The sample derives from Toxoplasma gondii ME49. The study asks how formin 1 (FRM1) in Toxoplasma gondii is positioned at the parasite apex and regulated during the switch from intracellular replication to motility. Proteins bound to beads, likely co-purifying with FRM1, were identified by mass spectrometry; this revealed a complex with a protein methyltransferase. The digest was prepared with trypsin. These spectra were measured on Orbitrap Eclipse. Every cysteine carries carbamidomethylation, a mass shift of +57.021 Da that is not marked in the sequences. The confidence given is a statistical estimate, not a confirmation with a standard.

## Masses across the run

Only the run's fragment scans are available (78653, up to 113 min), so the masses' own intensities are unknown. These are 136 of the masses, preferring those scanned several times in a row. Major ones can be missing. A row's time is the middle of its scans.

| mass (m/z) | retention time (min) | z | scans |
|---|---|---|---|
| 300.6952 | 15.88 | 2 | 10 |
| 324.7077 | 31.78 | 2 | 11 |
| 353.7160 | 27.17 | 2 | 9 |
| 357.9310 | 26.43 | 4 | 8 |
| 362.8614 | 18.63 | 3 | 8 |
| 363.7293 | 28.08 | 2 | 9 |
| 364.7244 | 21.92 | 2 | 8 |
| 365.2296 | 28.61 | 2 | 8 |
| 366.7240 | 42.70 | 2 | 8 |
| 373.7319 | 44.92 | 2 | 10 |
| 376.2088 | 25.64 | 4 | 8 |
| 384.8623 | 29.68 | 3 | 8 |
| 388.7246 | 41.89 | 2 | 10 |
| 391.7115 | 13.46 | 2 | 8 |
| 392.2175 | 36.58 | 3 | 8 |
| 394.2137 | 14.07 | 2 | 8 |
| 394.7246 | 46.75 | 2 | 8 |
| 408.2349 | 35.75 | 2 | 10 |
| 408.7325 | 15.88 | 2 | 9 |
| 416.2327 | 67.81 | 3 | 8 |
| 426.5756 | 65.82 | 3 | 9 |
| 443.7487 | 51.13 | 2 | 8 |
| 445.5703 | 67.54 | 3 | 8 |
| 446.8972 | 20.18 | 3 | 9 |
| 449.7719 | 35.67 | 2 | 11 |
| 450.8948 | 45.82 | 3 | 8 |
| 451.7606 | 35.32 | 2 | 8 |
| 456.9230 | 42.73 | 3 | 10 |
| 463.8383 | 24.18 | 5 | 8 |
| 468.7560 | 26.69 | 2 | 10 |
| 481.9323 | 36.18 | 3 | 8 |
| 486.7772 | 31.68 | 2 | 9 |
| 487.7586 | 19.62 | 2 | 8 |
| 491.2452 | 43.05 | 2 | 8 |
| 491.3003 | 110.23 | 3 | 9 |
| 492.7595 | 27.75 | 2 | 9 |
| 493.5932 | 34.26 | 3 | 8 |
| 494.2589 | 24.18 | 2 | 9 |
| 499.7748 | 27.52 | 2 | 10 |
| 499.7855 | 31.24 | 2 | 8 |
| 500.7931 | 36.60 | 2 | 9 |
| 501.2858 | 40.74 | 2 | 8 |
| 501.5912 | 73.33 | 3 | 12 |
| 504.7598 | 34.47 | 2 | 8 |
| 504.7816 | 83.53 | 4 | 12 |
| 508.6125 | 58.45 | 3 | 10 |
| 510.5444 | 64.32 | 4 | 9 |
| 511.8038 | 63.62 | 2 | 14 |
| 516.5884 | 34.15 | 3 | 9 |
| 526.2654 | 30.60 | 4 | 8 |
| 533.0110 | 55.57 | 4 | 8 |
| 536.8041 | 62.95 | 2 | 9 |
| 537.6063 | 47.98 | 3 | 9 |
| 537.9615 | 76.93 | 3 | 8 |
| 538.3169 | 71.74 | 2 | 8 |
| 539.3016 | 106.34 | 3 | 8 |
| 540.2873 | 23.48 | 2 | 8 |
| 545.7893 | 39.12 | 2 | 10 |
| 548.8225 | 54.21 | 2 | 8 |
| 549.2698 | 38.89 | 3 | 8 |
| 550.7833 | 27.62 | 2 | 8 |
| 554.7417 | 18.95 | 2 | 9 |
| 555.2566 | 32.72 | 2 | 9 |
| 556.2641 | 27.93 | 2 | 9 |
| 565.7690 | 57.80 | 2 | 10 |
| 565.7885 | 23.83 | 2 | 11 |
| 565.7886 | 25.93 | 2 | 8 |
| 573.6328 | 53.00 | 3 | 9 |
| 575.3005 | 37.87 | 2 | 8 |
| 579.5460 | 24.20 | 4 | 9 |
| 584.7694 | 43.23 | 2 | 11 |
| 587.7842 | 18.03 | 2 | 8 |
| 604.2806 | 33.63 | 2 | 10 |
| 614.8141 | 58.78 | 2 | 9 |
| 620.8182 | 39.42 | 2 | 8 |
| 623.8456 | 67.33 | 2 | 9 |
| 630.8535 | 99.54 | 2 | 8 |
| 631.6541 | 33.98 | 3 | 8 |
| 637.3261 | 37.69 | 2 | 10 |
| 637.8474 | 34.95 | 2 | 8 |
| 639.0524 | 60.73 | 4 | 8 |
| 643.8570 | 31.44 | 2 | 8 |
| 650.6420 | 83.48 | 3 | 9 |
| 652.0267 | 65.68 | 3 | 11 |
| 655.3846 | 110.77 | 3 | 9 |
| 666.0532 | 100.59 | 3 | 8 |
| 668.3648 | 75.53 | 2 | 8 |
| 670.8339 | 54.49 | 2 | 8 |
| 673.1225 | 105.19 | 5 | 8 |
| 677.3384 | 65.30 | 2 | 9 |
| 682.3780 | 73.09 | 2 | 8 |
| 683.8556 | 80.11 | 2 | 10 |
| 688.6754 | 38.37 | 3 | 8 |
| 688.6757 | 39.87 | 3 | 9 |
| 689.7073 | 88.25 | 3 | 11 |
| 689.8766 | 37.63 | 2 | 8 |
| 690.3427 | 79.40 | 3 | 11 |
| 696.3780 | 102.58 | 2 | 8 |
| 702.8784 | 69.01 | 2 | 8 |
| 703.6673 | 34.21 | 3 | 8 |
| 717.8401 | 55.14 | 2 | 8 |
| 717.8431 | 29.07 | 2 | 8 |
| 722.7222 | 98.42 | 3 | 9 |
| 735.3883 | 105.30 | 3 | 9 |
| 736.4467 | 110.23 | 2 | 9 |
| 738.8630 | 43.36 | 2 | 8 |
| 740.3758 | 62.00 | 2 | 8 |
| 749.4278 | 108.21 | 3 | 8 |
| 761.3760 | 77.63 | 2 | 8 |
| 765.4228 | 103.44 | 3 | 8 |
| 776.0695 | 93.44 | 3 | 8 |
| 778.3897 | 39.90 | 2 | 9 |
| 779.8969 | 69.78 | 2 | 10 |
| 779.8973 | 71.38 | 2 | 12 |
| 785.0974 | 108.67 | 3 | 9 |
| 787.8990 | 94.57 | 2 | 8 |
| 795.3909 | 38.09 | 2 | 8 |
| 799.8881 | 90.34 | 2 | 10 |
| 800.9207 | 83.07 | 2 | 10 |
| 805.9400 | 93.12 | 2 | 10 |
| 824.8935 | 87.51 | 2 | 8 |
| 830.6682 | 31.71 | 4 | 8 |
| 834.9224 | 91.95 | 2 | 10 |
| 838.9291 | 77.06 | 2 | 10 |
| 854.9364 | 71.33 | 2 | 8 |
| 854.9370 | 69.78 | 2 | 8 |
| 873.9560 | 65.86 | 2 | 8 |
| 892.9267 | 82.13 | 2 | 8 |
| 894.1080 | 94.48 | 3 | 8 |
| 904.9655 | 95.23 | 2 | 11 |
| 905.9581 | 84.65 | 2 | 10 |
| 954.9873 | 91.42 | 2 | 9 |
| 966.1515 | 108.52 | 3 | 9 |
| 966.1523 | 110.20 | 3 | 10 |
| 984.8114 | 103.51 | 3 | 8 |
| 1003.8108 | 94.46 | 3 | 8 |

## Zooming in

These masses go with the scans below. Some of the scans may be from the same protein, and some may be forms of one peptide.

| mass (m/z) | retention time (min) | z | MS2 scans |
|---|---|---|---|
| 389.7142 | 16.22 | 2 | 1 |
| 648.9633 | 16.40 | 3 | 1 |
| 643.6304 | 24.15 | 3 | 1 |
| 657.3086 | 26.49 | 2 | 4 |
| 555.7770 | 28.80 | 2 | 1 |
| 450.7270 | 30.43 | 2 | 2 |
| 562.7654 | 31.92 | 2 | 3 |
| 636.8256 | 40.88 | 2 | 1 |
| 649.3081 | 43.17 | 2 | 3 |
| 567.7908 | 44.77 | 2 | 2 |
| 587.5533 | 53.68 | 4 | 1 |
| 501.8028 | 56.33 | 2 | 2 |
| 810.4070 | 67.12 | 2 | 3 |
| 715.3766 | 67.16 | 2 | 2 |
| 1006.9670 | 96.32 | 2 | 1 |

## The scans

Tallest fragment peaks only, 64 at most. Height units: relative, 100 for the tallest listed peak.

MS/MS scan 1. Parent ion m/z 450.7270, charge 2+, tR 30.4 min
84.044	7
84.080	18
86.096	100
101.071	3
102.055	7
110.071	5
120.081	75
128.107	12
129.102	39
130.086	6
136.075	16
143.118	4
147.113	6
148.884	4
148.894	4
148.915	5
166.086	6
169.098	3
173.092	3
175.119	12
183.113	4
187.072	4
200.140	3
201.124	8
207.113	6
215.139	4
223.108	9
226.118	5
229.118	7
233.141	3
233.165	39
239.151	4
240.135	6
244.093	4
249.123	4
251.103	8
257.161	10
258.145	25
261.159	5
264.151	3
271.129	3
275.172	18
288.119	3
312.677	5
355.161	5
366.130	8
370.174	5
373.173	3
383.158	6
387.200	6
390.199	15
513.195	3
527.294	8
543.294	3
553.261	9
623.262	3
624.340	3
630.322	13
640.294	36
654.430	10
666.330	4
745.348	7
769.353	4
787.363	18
Sequence: LFSYDQK
Reliability: very high, 99%
Close rivals: -
Protein: ATPTG10-like domain-containing protein (TGME49_214930, A0A125YMA8)
Annotation:
* 86.096 = imm L/I
* 120.081 = imm F
* 233.165 = a2
* 129.102 = y1-18
* 640.294 = y5
* 258.145 = y2-17
* 787.363 = y6
* 275.172 = y2
* 84.080 = imm K-17
* 136.075 = imm Y
* 390.199 = y3
* 257.161 = y2-18
* 223.108 = int. SY-28
* 553.261 = y4
* 366.130 = int. SYD
* 251.103 = int. SY
* 84.044 = imm Q-17
* 130.086 = y1-17
* 147.113 = y1
* 261.159 = b2
* 769.353 = y6-18
* 244.093 = int. DQ
* 513.195 = int. FSYD
* 101.071 = imm Q
* 373.173 = y3-17
* 623.262 = y5-17

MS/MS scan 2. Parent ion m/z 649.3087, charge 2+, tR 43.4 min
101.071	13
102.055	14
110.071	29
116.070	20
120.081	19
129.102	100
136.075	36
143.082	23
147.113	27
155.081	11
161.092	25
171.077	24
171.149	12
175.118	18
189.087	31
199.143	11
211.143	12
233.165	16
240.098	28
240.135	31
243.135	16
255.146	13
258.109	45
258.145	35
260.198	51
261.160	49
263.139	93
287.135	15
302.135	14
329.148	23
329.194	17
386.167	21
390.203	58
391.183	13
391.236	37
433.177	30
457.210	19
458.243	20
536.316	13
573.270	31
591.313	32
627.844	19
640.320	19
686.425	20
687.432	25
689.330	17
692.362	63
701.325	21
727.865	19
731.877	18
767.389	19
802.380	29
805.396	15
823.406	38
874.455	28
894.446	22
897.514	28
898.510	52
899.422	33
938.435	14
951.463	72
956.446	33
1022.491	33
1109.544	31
Sequence: STSAGAMTAEKPF
Reliability: very high, 99%
Close rivals: -
Protein: ATPTG10-like domain-containing protein (TGME49_214930, A0A125YMA8)
Annotation:
* 263.139 = y2
* 951.463 = y9
* 692.362 = y6
* 258.109 = b3-18
* 823.406 = y7
* 391.236 = y3
* 1022.491 = y10
* 591.313 = y5
* 1109.544 = y11
* 189.087 = b2
* 433.177 = int. MTAE
* 161.092 = a2
* 171.077 = b2-18
* 329.148 = b4-18
* 894.446 = y8
* 386.167 = b5-18
* 120.081 = imm F
* 457.210 = b6-18
* 287.135 = int. SAGA
* 805.396 = y7-18
* 302.135 = int. TAE
* 102.055 = imm E
Likely co-fragmented peptide: VKLVGRDEIDEEAGQGPTQDEGPR, 4+, precursor 649.57. Ions: y1 175.118, y3 329.194, y6 701.325, b8 897.514, y8 899.422, y9 956.446

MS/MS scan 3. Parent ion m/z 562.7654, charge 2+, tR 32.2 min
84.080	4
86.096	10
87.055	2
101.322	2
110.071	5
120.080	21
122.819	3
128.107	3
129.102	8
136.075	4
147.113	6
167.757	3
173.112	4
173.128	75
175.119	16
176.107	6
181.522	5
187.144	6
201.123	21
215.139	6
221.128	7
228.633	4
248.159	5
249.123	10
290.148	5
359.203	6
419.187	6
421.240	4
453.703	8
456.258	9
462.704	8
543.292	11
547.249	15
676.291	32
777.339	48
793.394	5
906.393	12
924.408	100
Sequence: SIFTEQEDR
Reliability: very high, 99%
Close rivals: -
Protein: SWI2/SNF2 ISWI-like SANT (SANT, S8GK42)
Annotation:
* 924.408 = y7
* 173.128 = a2
* 777.339 = y6
* 676.291 = y5
* 120.080 = imm F
* 201.123 = b2
* 175.119 = y1
* 547.249 = y4
* 906.393 = y7-18
* 86.096 = imm L/I
* 249.123 = int. FT
* 462.704 = y7^2
* 453.703 = y7-18^2
* 221.128 = int. FT-28
* 419.187 = y3
* 290.148 = y2

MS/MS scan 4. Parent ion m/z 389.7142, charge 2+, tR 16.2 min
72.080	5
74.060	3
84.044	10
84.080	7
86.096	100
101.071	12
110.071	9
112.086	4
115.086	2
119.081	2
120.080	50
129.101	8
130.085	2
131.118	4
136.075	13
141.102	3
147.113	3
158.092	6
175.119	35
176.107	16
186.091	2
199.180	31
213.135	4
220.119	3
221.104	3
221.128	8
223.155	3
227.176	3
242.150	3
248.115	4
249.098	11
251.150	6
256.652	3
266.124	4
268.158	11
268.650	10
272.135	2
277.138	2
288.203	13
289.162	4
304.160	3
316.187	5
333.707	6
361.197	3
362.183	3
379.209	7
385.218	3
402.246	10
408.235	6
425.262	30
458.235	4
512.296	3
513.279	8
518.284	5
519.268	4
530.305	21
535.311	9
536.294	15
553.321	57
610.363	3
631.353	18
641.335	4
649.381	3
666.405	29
Sequence: not identified

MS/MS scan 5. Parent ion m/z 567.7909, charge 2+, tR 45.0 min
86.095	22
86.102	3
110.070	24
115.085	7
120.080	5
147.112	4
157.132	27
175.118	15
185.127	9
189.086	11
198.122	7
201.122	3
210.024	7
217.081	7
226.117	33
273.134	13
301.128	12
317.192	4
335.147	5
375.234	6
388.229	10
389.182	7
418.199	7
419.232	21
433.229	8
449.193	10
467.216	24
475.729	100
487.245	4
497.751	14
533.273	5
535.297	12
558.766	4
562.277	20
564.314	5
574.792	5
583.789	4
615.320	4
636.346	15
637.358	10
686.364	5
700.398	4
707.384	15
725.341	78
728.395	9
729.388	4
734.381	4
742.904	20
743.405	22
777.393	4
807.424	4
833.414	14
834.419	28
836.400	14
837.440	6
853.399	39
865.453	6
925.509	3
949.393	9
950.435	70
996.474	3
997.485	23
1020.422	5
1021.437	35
Sequence: ALPQYLNCR
Reliability: very high, 99%
Close rivals: -
Protein: ATPTG10-like domain-containing protein (TGME49_214930, A0A125YMA8)
Annotation:
* 475.729 = y7^2
* 725.341 = y5
* 853.399 = y6
* 226.117 = int. PQ
* 157.132 = a2
* 467.216 = y7-17^2
* 86.095 = imm L/I
* 562.277 = y4
* 175.118 = y1
* 449.193 = y3
* 185.127 = b2
* 198.122 = int. PQ-28
* 389.182 = int. PQY
* 335.147 = y2
Likely co-fragmented peptide: SELERLHEATFAAAR, 3+, precursor 567.63. Ions: b2 217.081, y3 317.192, y4 388.229, y5 535.297, y6 636.346, y7 707.384, b6 728.395, b7 865.453

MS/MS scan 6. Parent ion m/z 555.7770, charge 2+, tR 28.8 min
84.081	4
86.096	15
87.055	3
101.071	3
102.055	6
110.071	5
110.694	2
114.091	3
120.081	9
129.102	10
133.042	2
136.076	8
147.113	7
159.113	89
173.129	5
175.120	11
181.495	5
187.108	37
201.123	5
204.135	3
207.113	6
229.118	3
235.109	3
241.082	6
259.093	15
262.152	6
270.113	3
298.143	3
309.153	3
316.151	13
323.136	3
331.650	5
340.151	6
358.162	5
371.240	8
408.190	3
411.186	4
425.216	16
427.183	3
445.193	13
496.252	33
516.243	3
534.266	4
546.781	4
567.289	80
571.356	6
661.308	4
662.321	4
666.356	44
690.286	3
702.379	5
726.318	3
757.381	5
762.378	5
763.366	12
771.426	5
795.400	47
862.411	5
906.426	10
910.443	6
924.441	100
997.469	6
Sequence: SVEEVAAYSR
Reliability: very high, 99%
Close rivals: -
Protein: SWI2/SNF2 ISWI-like SANT (SANT, S8GK42)
Annotation:
* 924.441 = y8
* 159.113 = a2
* 567.289 = y5
* 795.400 = y7
* 666.356 = y6
* 187.108 = b2
* 496.252 = y4
* 425.216 = y3
* 259.093 = int. EE
* 316.151 = b3
* 445.193 = b4
* 175.120 = y1
* 906.426 = y8-18
* 136.076 = imm Y
* 340.151 = int. VEE-18
* 262.152 = y2
* 102.055 = imm E
* 207.113 = int. AY-28
* 241.082 = int. EE-18
* 201.123 = int. VE-28
* 358.162 = int. VEE
* 408.190 = y3-17
* 427.183 = b4-18
* 235.109 = int. AY
* 298.143 = b3-18
* 229.118 = int. VE

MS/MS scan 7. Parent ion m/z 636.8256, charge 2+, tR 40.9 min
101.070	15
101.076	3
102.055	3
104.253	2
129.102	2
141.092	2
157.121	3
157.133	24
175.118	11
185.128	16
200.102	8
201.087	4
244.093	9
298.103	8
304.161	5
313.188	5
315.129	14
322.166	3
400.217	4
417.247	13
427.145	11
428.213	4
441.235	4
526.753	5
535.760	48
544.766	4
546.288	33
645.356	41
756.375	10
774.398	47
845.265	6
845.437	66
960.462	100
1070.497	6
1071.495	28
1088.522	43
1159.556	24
Sequence: IAEEDVLAAGER
Reliability: low, 40%
Close rivals: something unlisted - low, 60%
Protein: Tetratricopeptide repeat-containing protein (TGME49_223030, S8F883), if the peptide is right
Annotation:
* 535.760 = y10-18^2
* 1088.522 = y10
* 1071.495 = y10-17
* 157.133 = a2
* 1159.556 = y11
* 185.128 = b2
* 175.118 = y1
* 200.102 = int. AAG
* 1070.497 = y10-18
* 304.161 = y2
* 313.188 = int. LAAG
* 544.766 = y10^2
* 102.055 = imm E

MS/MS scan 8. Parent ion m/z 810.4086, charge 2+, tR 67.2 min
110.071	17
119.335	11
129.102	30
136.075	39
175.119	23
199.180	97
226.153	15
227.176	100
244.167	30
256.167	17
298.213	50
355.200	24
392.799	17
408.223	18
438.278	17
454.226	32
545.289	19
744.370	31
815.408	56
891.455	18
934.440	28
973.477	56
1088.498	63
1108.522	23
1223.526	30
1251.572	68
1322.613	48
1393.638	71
Sequence: LLAAYDSAAGWQEPK
Reliability: very high, 99%
Close rivals: -
Protein: ATPTG10-like domain-containing protein (TGME49_214930, A0A125YMA8)
Annotation:
* 227.176 = b2
* 199.180 = a2
* 1393.638 = y13
* 1251.572 = y11
* 1088.498 = y10
* 815.408 = y7
* 973.477 = y9
* 298.213 = b3
* 1322.613 = y12
* 136.075 = imm Y
* 744.370 = y6
* 244.167 = y2
* 129.102 = y1-18
* 355.200 = y3-18
* 256.167 = int. LAA

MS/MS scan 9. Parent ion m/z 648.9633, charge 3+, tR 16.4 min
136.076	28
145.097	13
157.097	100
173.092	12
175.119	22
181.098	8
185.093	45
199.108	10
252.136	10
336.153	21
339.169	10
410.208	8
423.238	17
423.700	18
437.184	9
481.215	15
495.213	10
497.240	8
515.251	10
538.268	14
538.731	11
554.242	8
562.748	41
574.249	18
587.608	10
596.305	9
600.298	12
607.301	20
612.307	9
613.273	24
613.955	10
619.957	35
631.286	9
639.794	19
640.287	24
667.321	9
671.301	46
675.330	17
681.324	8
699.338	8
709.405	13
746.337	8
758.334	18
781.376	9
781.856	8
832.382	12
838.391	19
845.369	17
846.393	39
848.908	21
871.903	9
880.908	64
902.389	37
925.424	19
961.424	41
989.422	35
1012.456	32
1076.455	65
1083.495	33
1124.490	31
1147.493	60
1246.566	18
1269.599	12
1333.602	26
Sequence: SPPTASASVASSGSSPHM[+15.9949]DR
Reliability: very high, 99%
Close rivals: -
Protein: ATPTG10-like domain-containing protein (TGME49_214930, A0A125YMA8)
Annotation:
* 157.097 = a2
* 1076.455 = y10
* 880.908 = y18^2
* 1147.493 = y11
* 671.301 = y5
* 185.093 = b2
* 902.389 = y8
* 619.957 = y19^3
* 989.422 = y9
* 1083.495 = y11-64
* 1012.456 = y10-64
* 1333.602 = y13
* 175.119 = y1
* 336.153 = y5^2
* 848.908 = y18-64^2
* 607.301 = y5-64
* 838.391 = y8-64
* 925.424 = y9-64
* 758.334 = y6
* 1246.566 = y12
* 574.249 = y4
* 845.369 = y7
* 145.097 = int. TA-28
* 173.092 = int. TA
* 832.382 = y17^2
* 1269.599 = y13-64
* 538.731 = y10^2
* 495.213 = y9^2
* 587.608 = y18^3
* 515.251 = int. PTASAS
* 199.108 = int. PT
* 612.307 = b7
* 871.903 = y18-18^2
* 437.184 = y3
* 699.338 = b8
* 181.098 = int. PT-18
* 746.337 = y15^2
* 781.856 = y16^2
* 681.324 = b8-18

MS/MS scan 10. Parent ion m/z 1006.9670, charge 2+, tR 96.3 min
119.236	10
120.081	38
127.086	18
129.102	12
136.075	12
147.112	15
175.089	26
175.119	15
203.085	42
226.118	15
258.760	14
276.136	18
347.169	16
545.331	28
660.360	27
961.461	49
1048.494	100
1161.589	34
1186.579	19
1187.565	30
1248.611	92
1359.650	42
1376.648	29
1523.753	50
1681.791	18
Sequence: AMESAFQSLSWDDADVLK
Reliability: very high, 99%
Close rivals: -
Protein: ATPTG10-like domain-containing protein (TGME49_214930, A0A125YMA8)
Annotation:
* 1048.494 = y9
* 1248.611 = y11
* 1523.753 = y13
* 961.461 = y8
* 1359.650 = y12-17
* 203.085 = b2
* 120.081 = imm F
* 1161.589 = y10
* 1376.648 = y12
* 545.331 = y5
* 660.360 = y6
* 175.089 = a2
* 1681.791 = y15
* 276.136 = int. FQ
* 347.169 = int. AFQ
* 147.112 = y1
* 129.102 = y1-18

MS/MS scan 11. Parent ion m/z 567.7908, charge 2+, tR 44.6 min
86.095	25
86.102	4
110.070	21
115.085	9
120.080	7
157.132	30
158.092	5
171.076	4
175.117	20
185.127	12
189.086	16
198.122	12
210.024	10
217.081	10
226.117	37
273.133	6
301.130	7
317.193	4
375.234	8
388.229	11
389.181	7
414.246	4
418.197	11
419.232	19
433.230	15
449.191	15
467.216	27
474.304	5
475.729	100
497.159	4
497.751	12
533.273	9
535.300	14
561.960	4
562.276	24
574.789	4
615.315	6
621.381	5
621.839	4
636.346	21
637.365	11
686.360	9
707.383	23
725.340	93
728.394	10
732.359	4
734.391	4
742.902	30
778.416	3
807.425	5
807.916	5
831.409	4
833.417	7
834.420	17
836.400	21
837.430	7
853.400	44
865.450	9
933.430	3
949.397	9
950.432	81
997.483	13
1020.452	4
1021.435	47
Same precursor as scan 5 and at about the same time. Shared peaks include scan 5's b2, y1, y3, y4, y5, y6 and y7^2.
Sequence: ALPQYLNCR
Reliability: very high, 99%
Close rivals: -
Protein: ATPTG10-like domain-containing protein (TGME49_214930, A0A125YMA8)
Annotation:
* 475.729 = y7^2
* 725.340 = y5
* 853.400 = y6
* 157.132 = a2
* 467.216 = y7-17^2
* 86.095 = imm L/I
* 562.276 = y4
* 175.117 = y1
* 449.191 = y3
* 185.127 = b2
* 389.181 = int. PQY
* 273.133 = y4-17^2
* 158.092 = y1-17
* 933.430 = y7-17
Likely co-fragmented peptide: SELERLHEATFAAAR, 3+, precursor 567.63. Ions: b2 217.081, y3 317.193, y4 388.229, y5 535.300, y6 636.346, y7 707.383, b6 728.394, b7 865.450

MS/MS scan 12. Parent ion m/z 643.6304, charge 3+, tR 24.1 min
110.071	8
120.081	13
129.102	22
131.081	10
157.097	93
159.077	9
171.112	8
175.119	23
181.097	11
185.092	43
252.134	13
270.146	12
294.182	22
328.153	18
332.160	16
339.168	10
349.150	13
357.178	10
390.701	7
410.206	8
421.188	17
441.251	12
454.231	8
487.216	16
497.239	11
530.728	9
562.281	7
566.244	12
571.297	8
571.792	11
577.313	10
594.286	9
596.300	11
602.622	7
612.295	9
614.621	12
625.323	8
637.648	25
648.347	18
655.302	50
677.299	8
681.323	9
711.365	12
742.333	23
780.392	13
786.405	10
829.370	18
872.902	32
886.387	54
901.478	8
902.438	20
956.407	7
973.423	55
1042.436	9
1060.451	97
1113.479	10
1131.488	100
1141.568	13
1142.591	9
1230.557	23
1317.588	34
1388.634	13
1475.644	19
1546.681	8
Compared with scan 9, this peptide measures about 16.00 Da lighter. Shared peaks include that scan's b2, b7 and y1. Shifted by that mass, divided by the ion's charge: that scan's y3 to 421.188, y5 to 655.302, y5^2 to 328.153, y6 to 742.333, y7 to 829.370.
Sequence: SPPTASASVASSGSSPHMDR
Reliability: very high, 99%
Close rivals: -
Protein: ATPTG10-like domain-containing protein (TGME49_214930, A0A125YMA8)
Annotation:
* 1131.488 = y11
* 1060.451 = y10
* 157.097 = a2
* 973.423 = y9
* 886.387 = y8
* 655.302 = y5
* 185.092 = b2
* 1317.588 = y13
* 872.902 = y18^2
* 175.119 = y1
* 1230.557 = y12
* 742.333 = y6
* 1475.644 = y15
* 829.370 = y7
* 328.153 = y5^2
* 421.188 = y3
* 487.216 = y9^2
* 780.392 = b9-18
* 252.134 = int. PTA-18
* 1388.634 = y14
* 270.146 = int. PTA
* 614.621 = y19^3
* 566.244 = y11^2
* 357.178 = int. PTAS
* 131.081 = int. AS-28
* 1113.479 = y11-18
* 594.286 = b7-18
* 159.077 = int. AS
* 530.728 = y10^2
* 681.323 = b8-18
* 1042.436 = y10-18
* 612.295 = b7
* 110.071 = imm H
* 171.112 = int. VA
* 454.231 = b5
* 1546.681 = y16
* 956.407 = y9-17

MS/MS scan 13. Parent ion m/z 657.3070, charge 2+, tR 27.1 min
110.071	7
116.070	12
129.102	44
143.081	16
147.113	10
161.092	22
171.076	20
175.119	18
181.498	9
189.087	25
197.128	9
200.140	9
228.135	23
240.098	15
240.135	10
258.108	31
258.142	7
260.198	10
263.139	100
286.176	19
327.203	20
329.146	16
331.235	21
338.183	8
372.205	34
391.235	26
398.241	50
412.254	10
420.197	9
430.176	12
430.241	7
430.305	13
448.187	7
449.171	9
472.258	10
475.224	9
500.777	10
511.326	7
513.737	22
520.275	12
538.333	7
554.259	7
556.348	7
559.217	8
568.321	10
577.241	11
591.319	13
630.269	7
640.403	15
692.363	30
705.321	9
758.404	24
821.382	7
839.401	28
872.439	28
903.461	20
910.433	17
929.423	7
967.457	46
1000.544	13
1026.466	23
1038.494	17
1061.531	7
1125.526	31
Against scan 2, this peptide measures about 16.00 Da heavier. The peaks in common include that scan's b2, y2, y3, y5 and y6. Moved by the same mass: scan 2's y7 to 839.401, y8 to 910.433, y9 to 967.457, y10 to 1038.494, y11 to 1125.526.
Sequence: STSAGAM[+15.9949]TAEKPF
Reliability: very high, 99%
Close rivals: -
Protein: ATPTG10-like domain-containing protein (TGME49_214930, A0A125YMA8)
Annotation:
* 263.139 = y2
* 967.457 = y9
* 258.108 = b3-18
* 1125.526 = y11
* 692.363 = y6
* 839.401 = y7
* 391.235 = y3
* 189.087 = b2
* 161.092 = a2
* 171.076 = b2-18
* 903.461 = y9-64
* 1038.494 = y10
* 910.433 = y8
* 329.146 = b4-18
* 591.319 = y5
* 520.275 = y4
* 475.224 = y9-18^2
* 449.171 = int. M[+15.9949]TAE
* 420.197 = y7^2
* 1061.531 = y11-64
* 821.382 = y7-18
* 554.259 = y11-18^2

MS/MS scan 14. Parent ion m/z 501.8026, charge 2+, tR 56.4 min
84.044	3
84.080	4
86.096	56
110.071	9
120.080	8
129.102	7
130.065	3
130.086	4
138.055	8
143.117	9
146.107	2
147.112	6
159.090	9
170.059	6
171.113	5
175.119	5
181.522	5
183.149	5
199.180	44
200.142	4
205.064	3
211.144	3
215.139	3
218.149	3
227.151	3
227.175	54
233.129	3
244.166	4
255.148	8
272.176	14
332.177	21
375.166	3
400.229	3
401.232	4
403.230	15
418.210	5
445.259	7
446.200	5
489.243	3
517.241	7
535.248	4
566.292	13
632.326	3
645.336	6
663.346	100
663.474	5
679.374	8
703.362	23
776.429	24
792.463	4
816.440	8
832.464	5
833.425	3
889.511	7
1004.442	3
Sequence: LLIPYGGAAK
Reliability: very high, 99%
Close rivals: -
Protein: SWI2/SNF2 ISWI-like SANT (SANT, S8GK42)
Annotation:
* 663.346 = y7
* 86.096 = imm L/I
* 227.175 = b2
* 199.180 = a2
* 776.429 = y8
* 332.177 = y7^2
* 403.230 = y5
* 566.292 = y6
* 517.241 = int. PYGGAA
* 129.102 = y1-18
* 445.259 = y9^2
* 889.511 = y9
* 147.112 = y1
* 446.200 = int. PYGGA
* 183.149 = int. IP-28
* 130.086 = y1-17
* 84.080 = imm K-17
* 211.144 = int. IP
* 375.166 = int. PYGG
* 218.149 = y2

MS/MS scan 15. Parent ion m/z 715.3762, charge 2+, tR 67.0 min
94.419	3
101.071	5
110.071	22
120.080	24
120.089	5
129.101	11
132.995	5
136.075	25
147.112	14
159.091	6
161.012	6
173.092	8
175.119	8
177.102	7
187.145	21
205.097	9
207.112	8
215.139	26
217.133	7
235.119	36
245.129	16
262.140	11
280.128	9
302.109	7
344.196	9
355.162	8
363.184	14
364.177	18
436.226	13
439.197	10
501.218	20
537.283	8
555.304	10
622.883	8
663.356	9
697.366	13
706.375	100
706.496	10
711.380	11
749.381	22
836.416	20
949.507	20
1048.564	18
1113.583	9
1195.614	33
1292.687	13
Sequence: HPFVLSPFAATDK
Reliability: very high, 99%
Close rivals: -
Protein: ATPTG10-like domain-containing protein (TGME49_214930, A0A125YMA8)
Annotation:
* 706.375 = precursor-18^2
* 235.119 = b2
* 120.080 = imm F
* 749.381 = y7
* 110.071 = imm H
* 949.507 = y9
* 836.416 = y8
* 1048.564 = y10
* 364.177 = b3-18
* 245.129 = int. PF
* 363.184 = y3
* 147.112 = y1
* 1292.687 = y12
* 129.101 = y1-18
* 262.140 = y2
* 344.196 = int. PFV
* 663.356 = b6-18
* 173.092 = int. AT
* 217.133 = int. PF-28

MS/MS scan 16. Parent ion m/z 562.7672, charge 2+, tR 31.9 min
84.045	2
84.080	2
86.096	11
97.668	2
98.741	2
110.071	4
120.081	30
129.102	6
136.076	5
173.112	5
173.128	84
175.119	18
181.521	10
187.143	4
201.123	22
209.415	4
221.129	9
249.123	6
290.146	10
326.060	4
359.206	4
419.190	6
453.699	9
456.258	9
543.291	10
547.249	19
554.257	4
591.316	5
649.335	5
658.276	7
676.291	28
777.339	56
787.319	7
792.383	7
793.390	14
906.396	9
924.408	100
Same precursor as scan 3 and at about the same time. Recurring here: that scan's b2, y1, y2, y3, y4, y5, y6 and y7.
Sequence: SIFTEQEDR
Reliability: very high, 99%
Close rivals: -
Protein: SWI2/SNF2 ISWI-like SANT (SANT, S8GK42)
Annotation:
* 924.408 = y7
* 173.128 = a2
* 777.339 = y6
* 120.081 = imm F
* 676.291 = y5
* 201.123 = b2
* 547.249 = y4
* 175.119 = y1
* 86.096 = imm L/I
* 290.146 = y2
* 453.699 = y7-18^2
* 906.396 = y7-18
* 221.129 = int. FT-28
* 658.276 = y5-18
* 419.190 = y3
* 249.123 = int. FT
* 554.257 = precursor-17^2
* 84.045 = imm E-18

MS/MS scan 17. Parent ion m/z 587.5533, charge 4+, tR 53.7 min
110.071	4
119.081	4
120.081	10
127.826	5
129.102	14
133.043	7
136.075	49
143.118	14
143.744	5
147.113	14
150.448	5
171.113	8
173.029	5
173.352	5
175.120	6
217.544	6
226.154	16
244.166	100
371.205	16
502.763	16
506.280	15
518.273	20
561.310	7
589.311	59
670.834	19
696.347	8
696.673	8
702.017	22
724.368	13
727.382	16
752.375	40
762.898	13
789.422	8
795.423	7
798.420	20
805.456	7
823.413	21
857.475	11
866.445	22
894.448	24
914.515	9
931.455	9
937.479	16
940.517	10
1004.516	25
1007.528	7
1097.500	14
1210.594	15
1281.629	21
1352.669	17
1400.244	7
Sequence: RVDFAYAALCPRPVDEKDPK
Reliability: very high, 99%
Close rivals: -
Protein: ATPTG10-like domain-containing protein (TGME49_214930, A0A125YMA8)
Annotation:
* 244.166 = y2
* 589.311 = b5
* 136.075 = imm Y
* 752.375 = b6
* 894.448 = b8
* 702.017 = b18^3
* 866.445 = b15^2
* 823.413 = b7
* 518.273 = b4
* 798.420 = y14^2
* 670.834 = y11^2
* 371.205 = b3
* 226.154 = y2-18
* 727.382 = y12^2
* 129.102 = y1-18
* 147.113 = y1
* 762.898 = y13^2
* 120.081 = b2-17^2
* 1007.528 = b9
* 133.043 = imm C(cam)

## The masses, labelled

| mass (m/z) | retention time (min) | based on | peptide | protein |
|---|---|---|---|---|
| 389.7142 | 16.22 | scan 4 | unknown | - |
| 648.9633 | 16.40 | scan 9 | SPPTASASVASSGSSPHM[+15.9949]DR | ATPTG10-like domain-containing protein (A0A125YMA8) |
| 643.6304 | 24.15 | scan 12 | SPPTASASVASSGSSPHMDR | ATPTG10-like domain-containing protein (A0A125YMA8) |
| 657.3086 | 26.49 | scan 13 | STSAGAM[+15.9949]TAEKPF | ATPTG10-like domain-containing protein (A0A125YMA8) |
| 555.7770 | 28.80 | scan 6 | SVEEVAAYSR | SANT |
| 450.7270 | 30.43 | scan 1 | LFSYDQK | ATPTG10-like domain-containing protein (A0A125YMA8) |
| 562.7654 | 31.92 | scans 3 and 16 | SIFTEQEDR | SANT |
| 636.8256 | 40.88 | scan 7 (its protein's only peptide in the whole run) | IAEEDVLAAGER (only a guess) | Tetratricopeptide repeat-containing protein (S8F883), if the peptide is right (rests on one peptide) |
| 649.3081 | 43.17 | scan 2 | STSAGAMTAEKPF | ATPTG10-like domain-containing protein (A0A125YMA8) |
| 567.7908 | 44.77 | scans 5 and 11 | ALPQYLNCR | ATPTG10-like domain-containing protein (A0A125YMA8) |
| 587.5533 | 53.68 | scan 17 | RVDFAYAALCPRPVDEKDPK | ATPTG10-like domain-containing protein (A0A125YMA8) |
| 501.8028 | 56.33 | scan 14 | LLIPYGGAAK | SANT |
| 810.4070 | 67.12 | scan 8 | LLAAYDSAAGWQEPK | ATPTG10-like domain-containing protein (A0A125YMA8) |
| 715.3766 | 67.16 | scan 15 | HPFVLSPFAATDK | ATPTG10-like domain-containing protein (A0A125YMA8) |
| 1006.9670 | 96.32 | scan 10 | AMESAFQSLSWDDADVLK | ATPTG10-like domain-containing protein (A0A125YMA8) |

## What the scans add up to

- Scans 1, 2, 5, 8, 9, 10, 11, 12, 13, 15 and 17: 8 peptides of ATPTG10-like domain-containing protein (TGME49_214930, A0A125YMA8). These scans cover residues 2-21, 28-69, 75-94 and 106-138 of its 138 residues.
- Scans 3, 6, 14 and 16: 3 peptides of SWI2/SNF2 ISWI-like SANT (SANT, S8GK42). These scans cover residues 1021-1030, 1080-1089 and 1092-1100 of its 1249 residues.